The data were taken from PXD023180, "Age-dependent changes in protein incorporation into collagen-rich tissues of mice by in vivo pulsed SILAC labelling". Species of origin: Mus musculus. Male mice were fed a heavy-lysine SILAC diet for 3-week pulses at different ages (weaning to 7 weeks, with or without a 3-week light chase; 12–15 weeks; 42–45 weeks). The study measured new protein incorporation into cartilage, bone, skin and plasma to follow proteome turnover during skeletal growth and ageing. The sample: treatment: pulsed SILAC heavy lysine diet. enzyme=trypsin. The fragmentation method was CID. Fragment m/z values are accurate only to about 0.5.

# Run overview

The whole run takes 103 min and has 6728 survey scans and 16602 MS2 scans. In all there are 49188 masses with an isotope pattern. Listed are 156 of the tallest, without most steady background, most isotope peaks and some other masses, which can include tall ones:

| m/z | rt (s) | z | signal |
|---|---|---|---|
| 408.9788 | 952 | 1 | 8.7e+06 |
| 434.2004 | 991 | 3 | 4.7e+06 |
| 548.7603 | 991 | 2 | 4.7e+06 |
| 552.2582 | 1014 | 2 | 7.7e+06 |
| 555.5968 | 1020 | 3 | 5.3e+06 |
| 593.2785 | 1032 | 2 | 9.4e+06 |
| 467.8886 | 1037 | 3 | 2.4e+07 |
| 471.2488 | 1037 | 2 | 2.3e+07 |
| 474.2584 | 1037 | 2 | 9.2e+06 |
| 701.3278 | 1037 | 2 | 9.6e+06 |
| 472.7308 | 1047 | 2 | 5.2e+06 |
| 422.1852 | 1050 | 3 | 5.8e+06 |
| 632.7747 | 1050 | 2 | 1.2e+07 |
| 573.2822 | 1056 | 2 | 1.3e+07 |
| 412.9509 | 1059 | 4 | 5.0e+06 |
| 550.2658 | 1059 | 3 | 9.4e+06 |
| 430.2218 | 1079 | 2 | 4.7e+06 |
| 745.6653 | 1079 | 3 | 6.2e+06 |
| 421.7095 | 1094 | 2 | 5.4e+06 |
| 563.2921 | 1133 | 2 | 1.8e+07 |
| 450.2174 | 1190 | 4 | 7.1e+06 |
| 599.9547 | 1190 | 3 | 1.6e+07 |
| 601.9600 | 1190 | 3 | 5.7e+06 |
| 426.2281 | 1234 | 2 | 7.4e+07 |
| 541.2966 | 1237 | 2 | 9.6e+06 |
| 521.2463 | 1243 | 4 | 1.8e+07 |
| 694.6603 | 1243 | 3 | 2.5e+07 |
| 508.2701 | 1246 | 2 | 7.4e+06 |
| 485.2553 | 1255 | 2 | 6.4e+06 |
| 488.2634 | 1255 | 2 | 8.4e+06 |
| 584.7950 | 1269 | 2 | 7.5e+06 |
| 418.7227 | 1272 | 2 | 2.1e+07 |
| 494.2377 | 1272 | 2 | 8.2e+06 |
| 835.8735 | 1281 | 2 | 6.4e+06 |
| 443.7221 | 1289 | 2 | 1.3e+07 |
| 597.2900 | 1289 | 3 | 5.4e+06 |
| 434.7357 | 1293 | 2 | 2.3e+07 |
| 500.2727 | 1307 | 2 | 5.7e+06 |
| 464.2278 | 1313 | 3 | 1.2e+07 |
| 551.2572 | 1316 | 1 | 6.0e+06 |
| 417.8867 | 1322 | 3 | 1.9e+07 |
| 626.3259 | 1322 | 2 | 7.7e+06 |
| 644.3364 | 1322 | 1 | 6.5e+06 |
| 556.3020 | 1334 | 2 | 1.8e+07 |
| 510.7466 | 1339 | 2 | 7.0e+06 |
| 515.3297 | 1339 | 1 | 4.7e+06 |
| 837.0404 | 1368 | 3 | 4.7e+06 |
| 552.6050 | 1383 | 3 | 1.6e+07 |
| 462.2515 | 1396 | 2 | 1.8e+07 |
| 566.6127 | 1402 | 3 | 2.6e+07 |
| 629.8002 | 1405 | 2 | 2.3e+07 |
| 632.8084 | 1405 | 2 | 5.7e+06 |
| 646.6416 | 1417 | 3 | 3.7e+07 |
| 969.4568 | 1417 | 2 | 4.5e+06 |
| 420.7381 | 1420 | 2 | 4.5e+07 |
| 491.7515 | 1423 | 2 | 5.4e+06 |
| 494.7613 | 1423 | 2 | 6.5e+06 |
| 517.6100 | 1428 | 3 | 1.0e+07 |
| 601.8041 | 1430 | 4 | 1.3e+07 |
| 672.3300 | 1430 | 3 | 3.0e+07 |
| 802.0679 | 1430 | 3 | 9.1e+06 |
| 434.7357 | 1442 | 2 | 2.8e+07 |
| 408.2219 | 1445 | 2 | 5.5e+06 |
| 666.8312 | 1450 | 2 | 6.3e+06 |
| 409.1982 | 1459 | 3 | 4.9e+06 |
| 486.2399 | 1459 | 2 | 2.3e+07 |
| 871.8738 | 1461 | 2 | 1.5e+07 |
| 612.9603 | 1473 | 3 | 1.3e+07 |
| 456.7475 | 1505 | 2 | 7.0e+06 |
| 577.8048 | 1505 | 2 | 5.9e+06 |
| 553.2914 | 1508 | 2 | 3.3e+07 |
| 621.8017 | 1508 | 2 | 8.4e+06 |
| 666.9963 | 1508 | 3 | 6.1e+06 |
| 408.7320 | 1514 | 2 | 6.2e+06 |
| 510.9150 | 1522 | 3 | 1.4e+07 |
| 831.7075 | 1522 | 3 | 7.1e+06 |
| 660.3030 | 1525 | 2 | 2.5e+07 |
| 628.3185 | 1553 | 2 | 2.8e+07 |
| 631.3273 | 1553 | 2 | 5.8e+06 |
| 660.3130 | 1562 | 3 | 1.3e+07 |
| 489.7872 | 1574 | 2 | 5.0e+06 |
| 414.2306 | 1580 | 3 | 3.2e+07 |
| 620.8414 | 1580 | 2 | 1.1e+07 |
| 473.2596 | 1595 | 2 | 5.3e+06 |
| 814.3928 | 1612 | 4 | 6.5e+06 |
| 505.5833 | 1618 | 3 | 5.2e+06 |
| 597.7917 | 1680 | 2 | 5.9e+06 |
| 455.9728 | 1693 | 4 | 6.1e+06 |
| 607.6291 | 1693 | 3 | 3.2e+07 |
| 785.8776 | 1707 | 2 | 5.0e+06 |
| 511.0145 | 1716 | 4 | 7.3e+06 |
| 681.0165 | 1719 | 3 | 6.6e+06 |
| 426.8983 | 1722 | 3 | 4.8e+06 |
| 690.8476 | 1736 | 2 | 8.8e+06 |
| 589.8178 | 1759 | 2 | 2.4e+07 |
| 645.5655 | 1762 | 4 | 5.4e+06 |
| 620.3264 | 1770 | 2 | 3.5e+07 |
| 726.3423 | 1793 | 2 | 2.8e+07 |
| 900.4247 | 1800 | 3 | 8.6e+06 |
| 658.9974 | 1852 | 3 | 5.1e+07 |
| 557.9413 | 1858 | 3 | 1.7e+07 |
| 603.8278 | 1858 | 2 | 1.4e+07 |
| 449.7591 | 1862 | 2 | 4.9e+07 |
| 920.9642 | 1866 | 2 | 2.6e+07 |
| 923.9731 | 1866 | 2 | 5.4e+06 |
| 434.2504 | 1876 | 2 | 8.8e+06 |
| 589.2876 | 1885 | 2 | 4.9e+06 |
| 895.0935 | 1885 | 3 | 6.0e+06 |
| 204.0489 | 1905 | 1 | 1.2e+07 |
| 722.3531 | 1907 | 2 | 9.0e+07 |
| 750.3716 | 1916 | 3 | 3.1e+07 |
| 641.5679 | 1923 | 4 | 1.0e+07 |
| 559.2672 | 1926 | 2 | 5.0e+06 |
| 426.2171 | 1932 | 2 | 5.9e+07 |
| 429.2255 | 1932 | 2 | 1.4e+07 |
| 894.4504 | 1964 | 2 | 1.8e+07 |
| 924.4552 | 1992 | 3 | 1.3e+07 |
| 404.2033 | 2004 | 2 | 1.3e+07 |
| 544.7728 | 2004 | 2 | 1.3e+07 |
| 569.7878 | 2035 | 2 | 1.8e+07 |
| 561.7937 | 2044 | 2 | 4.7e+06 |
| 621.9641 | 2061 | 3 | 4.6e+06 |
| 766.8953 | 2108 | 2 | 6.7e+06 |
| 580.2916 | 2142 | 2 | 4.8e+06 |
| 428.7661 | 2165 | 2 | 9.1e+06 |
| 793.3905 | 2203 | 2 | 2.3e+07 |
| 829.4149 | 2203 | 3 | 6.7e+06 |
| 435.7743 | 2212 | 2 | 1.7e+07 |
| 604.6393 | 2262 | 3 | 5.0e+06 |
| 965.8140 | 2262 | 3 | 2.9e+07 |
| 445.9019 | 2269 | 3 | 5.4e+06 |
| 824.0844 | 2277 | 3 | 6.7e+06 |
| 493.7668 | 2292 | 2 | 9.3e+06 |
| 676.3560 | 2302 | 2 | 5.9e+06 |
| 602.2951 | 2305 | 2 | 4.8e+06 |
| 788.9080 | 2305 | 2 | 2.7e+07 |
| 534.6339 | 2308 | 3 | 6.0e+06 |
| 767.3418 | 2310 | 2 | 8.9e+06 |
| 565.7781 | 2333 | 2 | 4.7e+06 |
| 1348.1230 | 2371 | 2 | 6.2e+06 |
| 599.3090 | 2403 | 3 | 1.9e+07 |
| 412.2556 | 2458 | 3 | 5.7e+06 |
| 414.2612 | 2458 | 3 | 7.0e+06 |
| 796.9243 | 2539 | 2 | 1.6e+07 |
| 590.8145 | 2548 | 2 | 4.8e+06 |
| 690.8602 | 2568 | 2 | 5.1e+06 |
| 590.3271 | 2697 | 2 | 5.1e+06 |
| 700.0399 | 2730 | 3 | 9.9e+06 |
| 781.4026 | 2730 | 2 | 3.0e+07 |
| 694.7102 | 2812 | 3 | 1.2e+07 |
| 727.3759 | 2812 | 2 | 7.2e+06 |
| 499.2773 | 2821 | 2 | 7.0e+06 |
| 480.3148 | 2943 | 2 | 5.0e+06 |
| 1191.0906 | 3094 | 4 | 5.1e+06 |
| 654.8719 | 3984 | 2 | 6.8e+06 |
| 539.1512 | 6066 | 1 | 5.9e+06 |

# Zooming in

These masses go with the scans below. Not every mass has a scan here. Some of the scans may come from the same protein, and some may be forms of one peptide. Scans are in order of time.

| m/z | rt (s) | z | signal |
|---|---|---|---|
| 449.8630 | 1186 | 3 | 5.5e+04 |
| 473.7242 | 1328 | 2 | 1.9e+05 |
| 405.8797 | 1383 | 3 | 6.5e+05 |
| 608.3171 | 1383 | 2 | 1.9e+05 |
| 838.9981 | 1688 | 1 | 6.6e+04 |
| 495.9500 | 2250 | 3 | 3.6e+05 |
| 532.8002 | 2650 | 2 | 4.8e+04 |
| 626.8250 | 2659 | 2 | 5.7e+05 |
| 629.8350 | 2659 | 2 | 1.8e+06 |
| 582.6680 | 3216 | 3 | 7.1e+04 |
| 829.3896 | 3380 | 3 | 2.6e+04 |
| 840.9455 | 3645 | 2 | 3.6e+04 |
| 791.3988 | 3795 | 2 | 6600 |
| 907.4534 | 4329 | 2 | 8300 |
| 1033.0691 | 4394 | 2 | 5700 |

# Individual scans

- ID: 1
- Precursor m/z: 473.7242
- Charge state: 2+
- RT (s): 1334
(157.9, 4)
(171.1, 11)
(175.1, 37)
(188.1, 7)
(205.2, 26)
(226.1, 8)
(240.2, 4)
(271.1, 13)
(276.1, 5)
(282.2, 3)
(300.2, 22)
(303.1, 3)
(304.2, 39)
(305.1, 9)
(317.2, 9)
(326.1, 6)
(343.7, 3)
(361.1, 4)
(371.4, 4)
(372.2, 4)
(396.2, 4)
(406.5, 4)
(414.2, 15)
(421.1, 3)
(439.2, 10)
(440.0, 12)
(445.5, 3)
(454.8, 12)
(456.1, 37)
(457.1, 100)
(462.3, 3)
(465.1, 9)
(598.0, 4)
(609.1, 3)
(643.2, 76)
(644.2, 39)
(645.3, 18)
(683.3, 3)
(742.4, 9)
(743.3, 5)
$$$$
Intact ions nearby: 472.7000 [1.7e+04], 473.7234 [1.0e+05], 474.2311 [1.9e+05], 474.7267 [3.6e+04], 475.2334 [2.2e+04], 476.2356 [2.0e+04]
Ions assigned: y1 (175.1), b2 (205.2), a3 (276.1), y3 (303.1), b3 (304.2), y4-NH3 (414.2), p-H2O++ (465.1), y6 (643.2), y7 (742.4), y7 M+1 (743.3)
ID: GM(ox)VPDQAGR (prob. 95%)

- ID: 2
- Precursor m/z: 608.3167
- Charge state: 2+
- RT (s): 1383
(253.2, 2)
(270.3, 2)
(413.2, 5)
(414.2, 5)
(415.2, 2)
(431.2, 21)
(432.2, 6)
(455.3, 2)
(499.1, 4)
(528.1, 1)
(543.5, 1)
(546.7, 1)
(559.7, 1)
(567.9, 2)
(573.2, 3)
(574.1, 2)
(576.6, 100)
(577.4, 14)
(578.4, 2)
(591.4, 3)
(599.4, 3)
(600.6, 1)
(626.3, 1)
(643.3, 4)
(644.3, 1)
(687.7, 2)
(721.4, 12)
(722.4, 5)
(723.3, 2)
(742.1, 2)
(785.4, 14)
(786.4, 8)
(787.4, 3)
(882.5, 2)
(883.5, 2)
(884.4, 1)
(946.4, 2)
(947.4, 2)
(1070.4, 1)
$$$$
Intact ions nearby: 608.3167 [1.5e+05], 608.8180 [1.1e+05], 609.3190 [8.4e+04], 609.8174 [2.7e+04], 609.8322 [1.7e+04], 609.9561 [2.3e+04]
Ions assigned: y4-H2O (413.2), y4-NH3 (414.2), y4-NH3 M+1 (415.2), y4 (431.2), y4 M+1 (432.2), b5 (573.2), p-H2O++ (599.4), y6 (643.3), y6 M+1 (644.3), b7 (785.4), b7 M+1 (786.4)
ID: IRGM(ox)VPDQAGR (prob. 99%)

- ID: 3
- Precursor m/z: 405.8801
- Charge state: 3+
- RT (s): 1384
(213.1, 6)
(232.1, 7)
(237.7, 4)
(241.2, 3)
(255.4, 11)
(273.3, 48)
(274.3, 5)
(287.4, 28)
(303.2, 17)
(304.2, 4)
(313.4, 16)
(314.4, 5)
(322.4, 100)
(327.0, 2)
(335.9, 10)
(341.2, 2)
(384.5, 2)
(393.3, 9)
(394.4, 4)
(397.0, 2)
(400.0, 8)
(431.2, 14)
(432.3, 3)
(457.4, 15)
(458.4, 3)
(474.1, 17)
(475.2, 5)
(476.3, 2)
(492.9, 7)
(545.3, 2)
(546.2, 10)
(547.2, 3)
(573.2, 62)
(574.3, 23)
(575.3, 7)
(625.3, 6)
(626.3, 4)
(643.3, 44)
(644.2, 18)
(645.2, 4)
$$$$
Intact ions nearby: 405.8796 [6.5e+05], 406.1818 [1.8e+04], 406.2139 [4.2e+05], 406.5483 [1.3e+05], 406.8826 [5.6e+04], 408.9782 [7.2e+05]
Same neutral mass as scan 2, in a different charge state and at about the same time. Recurring here: scan 2's b5, y4 and y6.
Ions assigned: y2 (232.1), y5++ (273.3), b5++ (287.4), y3 (303.2), y6++ (322.4), b6++ (335.9), b7++ (393.3), y4 (431.2), y4 M+1 (432.3), b8++ (457.4), b4 (474.1), b4 M+1 (475.2), y5 (546.2), y5 M+1 (547.2), b5 (573.2), b5 M+1 (574.3), y6-H2O (625.3), y6 (643.3), y6 M+1 (644.2)
ID: IRGM(ox)VPDQAGR (prob. 99%)

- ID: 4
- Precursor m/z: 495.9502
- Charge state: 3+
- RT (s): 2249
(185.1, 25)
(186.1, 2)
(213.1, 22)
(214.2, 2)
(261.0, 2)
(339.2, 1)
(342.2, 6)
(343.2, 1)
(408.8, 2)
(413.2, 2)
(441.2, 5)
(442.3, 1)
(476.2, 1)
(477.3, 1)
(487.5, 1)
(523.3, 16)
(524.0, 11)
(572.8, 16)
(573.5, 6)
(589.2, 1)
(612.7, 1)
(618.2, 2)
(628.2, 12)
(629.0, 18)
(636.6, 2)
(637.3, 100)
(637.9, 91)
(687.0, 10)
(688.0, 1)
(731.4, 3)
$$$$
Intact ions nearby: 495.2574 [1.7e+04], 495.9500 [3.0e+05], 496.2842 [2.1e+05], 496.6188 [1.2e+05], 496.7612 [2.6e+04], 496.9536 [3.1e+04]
Ions assigned: a2 (185.1), b2 (213.1), b3 (342.2), y7++ (408.8), b4 (441.2), b4 M+1 (442.3), y10++ (523.3), y11++ (572.8), y12-H2O++ (628.2), y12++ (637.3), y13++ (687.0)
ID: LVEVGGDVQLHSVK(+6) (prob. 99%)

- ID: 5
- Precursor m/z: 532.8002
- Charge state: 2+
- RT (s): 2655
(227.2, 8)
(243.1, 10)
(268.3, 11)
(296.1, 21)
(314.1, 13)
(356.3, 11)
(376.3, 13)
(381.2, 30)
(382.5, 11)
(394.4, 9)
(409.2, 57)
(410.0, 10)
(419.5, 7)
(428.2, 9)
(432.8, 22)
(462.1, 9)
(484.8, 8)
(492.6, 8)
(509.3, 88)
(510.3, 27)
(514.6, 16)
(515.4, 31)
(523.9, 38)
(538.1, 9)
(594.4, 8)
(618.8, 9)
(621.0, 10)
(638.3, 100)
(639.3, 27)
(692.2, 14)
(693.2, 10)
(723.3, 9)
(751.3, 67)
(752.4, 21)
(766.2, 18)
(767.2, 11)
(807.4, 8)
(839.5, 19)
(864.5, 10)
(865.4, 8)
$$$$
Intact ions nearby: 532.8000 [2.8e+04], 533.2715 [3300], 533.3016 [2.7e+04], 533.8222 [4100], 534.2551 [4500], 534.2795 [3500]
Ions assigned: b3-H2O (296.1), b3 (314.1), y3-H2O or y6++ (376.3), y3 (394.4), b4-H2O (409.2), y7++ (432.8), y4 (509.3), y4 M+1 (510.3), p-H2O++ (523.9), b5-H2O (538.1), y5 (638.3), y5 M+1 (639.3), y6 (751.3), y6 M+1 (752.4), b7-H2O (766.2), b7-H2O M+1 (767.2), y7 (864.5)
ID: EAILEDLQK(+6) (prob. 99%)

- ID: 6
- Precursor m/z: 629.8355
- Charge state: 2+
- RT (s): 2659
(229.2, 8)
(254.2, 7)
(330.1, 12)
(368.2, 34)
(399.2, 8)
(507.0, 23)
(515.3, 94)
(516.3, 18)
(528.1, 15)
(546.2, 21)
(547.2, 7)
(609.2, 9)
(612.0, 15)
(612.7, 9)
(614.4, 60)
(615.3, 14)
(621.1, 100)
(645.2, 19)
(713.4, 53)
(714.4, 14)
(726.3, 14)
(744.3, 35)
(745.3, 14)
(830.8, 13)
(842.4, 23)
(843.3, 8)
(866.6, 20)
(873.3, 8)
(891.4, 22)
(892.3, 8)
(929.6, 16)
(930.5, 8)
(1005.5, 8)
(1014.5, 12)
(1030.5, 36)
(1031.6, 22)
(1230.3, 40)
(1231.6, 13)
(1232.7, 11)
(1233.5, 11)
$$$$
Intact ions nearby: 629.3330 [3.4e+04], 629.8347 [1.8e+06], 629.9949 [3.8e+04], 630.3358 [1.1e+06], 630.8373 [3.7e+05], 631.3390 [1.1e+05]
Ions assigned: b2 (229.2), y2 (254.2), b3 (330.1), y3 (368.2), b4-H2O (399.2), y9-H2O++ (507.0), y4 (515.3), y4 M+1 (516.3), b5-H2O (528.1), b5 (546.2), b5 M+1 (547.2), y5 (614.4), y5 M+1 (615.3), p-H2O++ (621.1), b6 (645.2), y6 (713.4), y6 M+1 (714.4), b7-H2O (726.3), b7 (744.3), b7 M+1 (745.3), y7 (842.4), y7 M+1 (843.3), b8-H2O (873.3), b8 (891.4), b8 M+1 (892.3), y8 (929.6), y8 M+1 (930.5), b9 (1005.5), y9 (1030.5), y9 M+1 (1031.6)
ID: LDTSEVVFNTK(+6) (prob. 99%)

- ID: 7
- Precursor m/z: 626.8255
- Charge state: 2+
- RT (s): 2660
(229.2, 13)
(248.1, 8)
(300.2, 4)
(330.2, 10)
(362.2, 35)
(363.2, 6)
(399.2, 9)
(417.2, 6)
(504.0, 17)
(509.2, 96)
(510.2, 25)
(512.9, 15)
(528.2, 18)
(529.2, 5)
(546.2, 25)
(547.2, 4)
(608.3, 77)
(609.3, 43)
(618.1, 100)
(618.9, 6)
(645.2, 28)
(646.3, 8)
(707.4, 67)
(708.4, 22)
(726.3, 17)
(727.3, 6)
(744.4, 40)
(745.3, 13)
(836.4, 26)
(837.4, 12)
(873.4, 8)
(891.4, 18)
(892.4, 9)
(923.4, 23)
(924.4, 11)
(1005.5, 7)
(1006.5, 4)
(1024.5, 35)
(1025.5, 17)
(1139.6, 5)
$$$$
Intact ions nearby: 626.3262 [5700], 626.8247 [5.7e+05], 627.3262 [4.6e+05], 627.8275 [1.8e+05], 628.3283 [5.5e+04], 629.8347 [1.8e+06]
Relative to scan 6, this peptide measures about 6.02 Da lighter. Shared peaks include that scan's b2, b3, b5, b6, b7, b8 and b9. Shifted by that mass: that scan's y2 to 248.1, y3 to 362.2, y4 to 509.2, y5 to 608.3, y6 to 707.4.
Ions assigned: b2 (229.2), y2 (248.1), b3 (330.2), y3 (362.2), y3 M+1 (363.2), b4-H2O (399.2), b4 (417.2), y9-H2O++ (504.0), y4 (509.2), y4 M+1 (510.2), y9++ (512.9), b5-H2O (528.2), b5 (546.2), b5 M+1 (547.2), y5 (608.3), p-H2O++ (618.1), b6 (645.2), b6 M+1 (646.3), y6 (707.4), y6 M+1 (708.4), b7-H2O (726.3), b7-H2O M+1 (727.3), b7 (744.4), b7 M+1 (745.3), y7 (836.4), y7 M+1 (837.4), b8-H2O (873.4), b8 (891.4), b8 M+1 (892.4), y8 (923.4), y8 M+1 (924.4), b9 (1005.5), y9 (1024.5), y9 M+1 (1025.5), y10 (1139.6)
ID: LDTSEVVFNTK (prob. 99%)

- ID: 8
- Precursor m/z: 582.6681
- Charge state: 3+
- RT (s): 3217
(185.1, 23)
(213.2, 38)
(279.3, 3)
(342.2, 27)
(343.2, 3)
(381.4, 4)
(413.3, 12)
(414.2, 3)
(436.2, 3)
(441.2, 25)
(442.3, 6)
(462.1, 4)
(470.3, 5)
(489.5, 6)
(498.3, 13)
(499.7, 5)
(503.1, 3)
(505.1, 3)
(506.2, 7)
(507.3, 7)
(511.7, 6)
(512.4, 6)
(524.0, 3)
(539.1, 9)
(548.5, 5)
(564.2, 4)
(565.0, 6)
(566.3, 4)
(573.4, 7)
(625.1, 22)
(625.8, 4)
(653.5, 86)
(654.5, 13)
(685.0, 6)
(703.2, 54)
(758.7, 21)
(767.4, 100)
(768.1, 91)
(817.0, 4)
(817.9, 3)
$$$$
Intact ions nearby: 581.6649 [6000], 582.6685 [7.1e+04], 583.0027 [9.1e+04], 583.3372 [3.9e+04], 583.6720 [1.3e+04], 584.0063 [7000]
Relative to scan 4, the neutral mass is about 260.15 Da heavier. Shared peaks include that scan's b2, b3 and b4. Moved by the same mass, divided by the ion's charge: that scan's y7++ to 539.1 (y9++ here), y10++ to 653.5 (y12++ here), y11++ to 703.2 (y13++ here), y12++ to 767.4 (y14++ here), y13++ to 817.0 (y15++ here).
Ions assigned: a2 (185.1), b2 (213.2), b3 (342.2), y3 (413.3), y3 M+1 (414.2), b4 (441.2), b4 M+1 (442.3), a5 (470.3), y8++ (489.5), b5 (498.3), y4 (512.4), y9++ (539.1), y11++ (625.1), y12++ (653.5), y13++ (703.2), y14-H2O++ or y14-NH3++ (758.7), y14++ (767.4), y15++ (817.0)
ID: LVEVGGDVQLHSVK(+6)IF (prob. 99%)

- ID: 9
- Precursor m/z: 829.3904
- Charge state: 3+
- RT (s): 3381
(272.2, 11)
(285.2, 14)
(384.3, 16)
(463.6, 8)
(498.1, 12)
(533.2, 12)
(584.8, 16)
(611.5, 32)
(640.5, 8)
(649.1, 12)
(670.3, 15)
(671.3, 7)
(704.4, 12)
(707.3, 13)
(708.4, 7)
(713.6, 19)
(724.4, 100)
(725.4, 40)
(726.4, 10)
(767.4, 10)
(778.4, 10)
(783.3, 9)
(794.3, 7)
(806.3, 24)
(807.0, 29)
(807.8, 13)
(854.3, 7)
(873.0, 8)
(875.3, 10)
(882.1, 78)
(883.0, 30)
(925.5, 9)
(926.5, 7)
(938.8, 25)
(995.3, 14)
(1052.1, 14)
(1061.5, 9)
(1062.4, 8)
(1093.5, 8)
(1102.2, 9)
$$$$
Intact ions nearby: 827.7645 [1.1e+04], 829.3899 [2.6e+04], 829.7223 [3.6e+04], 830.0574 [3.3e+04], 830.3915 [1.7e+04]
Ions assigned: y2 (272.2), b2 (285.2), b3 (384.3), y8++ (463.6), b4 (498.1), y4 (533.2), y11++ (584.8), b5 (611.5), y12++ (649.1), y5 (670.3), y5 M+1 (671.3), y13-H2O++ (704.4), b6-NH3 (707.3), b6-NH3 M+1 (708.4), y13++ (713.6), b6 (724.4), b6 M+1 (725.4), y6 (783.3), y15++ (806.3), y7 (854.3), y16-H2O++ (873.0), b7 (875.3), y16++ (882.1), y8 (925.5), y17++ (938.8), y18++ (995.3), y19++ (1052.1), b9 (1061.5), b9 M+1 (1062.4), y10-H2O (1093.5)
ID: FHVNLLC(triox)GEEQGADAALHFNPR (prob. 90%)

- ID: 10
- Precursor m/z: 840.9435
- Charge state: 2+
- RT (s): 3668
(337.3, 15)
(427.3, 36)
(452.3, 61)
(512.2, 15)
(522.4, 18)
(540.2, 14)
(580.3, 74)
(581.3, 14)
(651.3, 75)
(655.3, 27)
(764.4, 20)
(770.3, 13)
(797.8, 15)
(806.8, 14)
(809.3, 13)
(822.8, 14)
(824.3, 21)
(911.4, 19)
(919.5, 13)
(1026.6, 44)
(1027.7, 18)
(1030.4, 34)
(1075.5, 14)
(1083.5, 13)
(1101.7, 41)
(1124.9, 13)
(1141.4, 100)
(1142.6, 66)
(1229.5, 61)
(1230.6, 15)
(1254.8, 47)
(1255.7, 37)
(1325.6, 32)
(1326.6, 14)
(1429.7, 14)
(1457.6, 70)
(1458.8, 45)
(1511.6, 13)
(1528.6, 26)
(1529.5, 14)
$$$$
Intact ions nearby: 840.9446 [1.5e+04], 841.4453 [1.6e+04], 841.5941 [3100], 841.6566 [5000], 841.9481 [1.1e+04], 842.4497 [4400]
Ions assigned: y3 (337.3), b4 (427.3), y4 (452.3), a5 (512.2), b5-H2O (522.4), b5 (540.2), y5 (580.3), y5 M+1 (581.3), y6 (651.3), b6 (655.3), y7 (764.4), b7 (770.3), y8 (911.4), y9 (1026.6), y9 M+1 (1027.7), b9 (1030.4), b10-H2O (1083.5), b10 (1101.7), y10 (1141.4), y10 M+1 (1142.6), b11 (1229.5), b11 M+1 (1230.6), y11 (1254.8), y11 M+1 (1255.7), y12 (1325.6), a13 (1429.7), b13 (1457.6), b14-NH3 (1511.6), b14 (1528.6), b14 M+1 (1529.5)
ID: LLEALDDM(ox)LAQDIAK(+6) (prob. 99%)

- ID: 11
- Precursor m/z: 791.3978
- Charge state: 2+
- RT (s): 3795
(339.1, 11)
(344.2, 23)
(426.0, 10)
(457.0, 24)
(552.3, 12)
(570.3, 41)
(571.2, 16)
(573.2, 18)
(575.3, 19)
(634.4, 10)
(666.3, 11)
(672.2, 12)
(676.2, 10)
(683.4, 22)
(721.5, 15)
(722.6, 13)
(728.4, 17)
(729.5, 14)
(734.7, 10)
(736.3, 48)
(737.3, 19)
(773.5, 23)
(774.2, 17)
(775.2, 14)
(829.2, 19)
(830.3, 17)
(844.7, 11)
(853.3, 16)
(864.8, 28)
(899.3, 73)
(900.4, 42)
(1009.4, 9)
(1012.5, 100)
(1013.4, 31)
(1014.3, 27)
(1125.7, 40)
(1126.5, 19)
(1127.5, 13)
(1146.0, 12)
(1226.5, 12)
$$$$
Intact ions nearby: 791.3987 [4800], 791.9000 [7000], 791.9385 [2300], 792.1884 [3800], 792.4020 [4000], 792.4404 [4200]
Ions assigned: y3 (339.1), b3 (344.2), y4 (426.0), b4 (457.0), b5-H2O (552.3), b5 (570.3), b5 M+1 (571.2), y5 (573.2), b6-NH3 (666.3), b6 (683.4), y6 (736.3), y6 M+1 (737.3), y7 (899.3), y7 M+1 (900.4), b8 (1009.4), y8 (1012.5), y8 M+1 (1013.4), y9 (1125.7), b10-NH3 (1226.5)
ID: NNDLILYYFSDAK(+6) (prob. 99%)

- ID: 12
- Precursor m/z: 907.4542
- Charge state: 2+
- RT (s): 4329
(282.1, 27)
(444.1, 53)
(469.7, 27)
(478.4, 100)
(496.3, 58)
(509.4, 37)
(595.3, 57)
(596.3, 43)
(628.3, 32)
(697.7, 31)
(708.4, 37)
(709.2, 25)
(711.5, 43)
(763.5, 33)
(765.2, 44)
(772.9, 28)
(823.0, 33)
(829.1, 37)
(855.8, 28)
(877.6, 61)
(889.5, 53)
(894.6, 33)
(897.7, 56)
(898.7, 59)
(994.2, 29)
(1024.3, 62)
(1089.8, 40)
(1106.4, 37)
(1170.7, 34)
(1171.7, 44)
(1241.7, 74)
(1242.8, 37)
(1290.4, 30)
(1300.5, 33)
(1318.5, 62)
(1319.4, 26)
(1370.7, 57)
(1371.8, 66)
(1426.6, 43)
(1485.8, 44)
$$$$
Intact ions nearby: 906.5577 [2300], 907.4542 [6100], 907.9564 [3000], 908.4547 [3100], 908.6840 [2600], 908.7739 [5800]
Ions assigned: b5 (444.1), y4 (496.3), y5 (595.3), y6 (708.4), y7 (894.6), p-H2O++ (898.7), b10 (1106.4), y9 (1170.7), y10 (1241.7), y10 M+1 (1242.8), b12-H2O (1300.5), b12 (1318.5), b12 M+1 (1319.4), y11 (1370.7), y12 (1485.8)
ID: GTGLDEAM(ox)EWLVETLK(+6) (prob. 99%)

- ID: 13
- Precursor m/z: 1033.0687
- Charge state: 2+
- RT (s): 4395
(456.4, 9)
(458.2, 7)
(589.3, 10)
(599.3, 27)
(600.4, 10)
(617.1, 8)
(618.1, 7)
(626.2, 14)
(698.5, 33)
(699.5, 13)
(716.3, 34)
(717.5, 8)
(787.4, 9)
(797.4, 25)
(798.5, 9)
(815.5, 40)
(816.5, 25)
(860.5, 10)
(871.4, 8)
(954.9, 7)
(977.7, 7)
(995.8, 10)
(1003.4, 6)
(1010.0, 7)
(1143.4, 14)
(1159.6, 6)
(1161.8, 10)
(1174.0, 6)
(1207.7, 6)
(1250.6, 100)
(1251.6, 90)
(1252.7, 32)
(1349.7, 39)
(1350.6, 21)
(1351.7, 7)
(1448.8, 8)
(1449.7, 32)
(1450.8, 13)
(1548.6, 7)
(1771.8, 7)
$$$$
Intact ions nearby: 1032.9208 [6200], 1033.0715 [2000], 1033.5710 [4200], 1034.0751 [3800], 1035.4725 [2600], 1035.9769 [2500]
Ions assigned: a6 (589.3), b6-H2O (599.3), b6-H2O M+1 (600.4), y6 (626.2), b7-H2O (698.5), b7-H2O M+1 (699.5), b7 (716.3), b7 M+1 (717.5), a8 (787.4), b8-H2O (797.4), b8-H2O M+1 (798.5), b8 (815.5), b8 M+1 (816.5), y12 (1250.6), y12 M+1 (1251.6), y13 (1349.7), y13 M+1 (1350.6), y14 (1448.8)
ID: SFLIGVVVPDPDSLPSFAAK(+6) (prob. 60%); alternatively none of these (prob. 40%)

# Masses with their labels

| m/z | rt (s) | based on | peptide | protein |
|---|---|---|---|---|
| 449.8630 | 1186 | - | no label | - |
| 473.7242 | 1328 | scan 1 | GM(ox)VPDQAGR | Lgals7 |
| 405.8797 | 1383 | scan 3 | IRGM(ox)VPDQAGR | Lgals7 |
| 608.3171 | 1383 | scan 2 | IRGM(ox)VPDQAGR | Lgals7 |
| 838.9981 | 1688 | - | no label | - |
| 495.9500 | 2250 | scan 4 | LVEVGGDVQLHSVK(+6) | Lgals7 |
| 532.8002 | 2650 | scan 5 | EAILEDLQK(+6) | Acsl5 |
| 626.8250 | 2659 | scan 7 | LDTSEVVFNTK | Lgals7 |
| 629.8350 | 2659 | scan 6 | LDTSEVVFNTK(+6) | Lgals7 |
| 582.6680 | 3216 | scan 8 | LVEVGGDVQLHSVK(+6)IF | Lgals7 |
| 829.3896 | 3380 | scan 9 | FHVNLLC(triox)GEEQGADAALHFNPR | Lgals7 |
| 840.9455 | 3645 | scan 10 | LLEALDDM(ox)LAQDIAK(+6) | Ehd2 |
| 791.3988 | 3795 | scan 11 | NNDLILYYFSDAK(+6) | Acsl5 |
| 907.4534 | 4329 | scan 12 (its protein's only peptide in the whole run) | GTGLDEAM(ox)EWLVETLK(+6) | Arl1 (rests on one peptide) |
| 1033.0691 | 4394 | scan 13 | SFLIGVVVPDPDSLPSFAAK(+6) (uncertain) | Acsl5, if the peptide is right |

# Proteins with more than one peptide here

- Scans 1, 2, 3, 4, 6, 7, 8 and 9: 6 peptides of Galectin (Lgals7, Q9CRB1). These scans cover residues 22-65 and 121-136 of its 136 residues.
- Scans 5 and 11: 2 peptides of Long-chain-fatty-acid--CoA ligase 5 (Acsl5, Q8JZR0). These scans cover residues 63-75 and 617-625 of its 683 residues. Scan 13 may belong here too.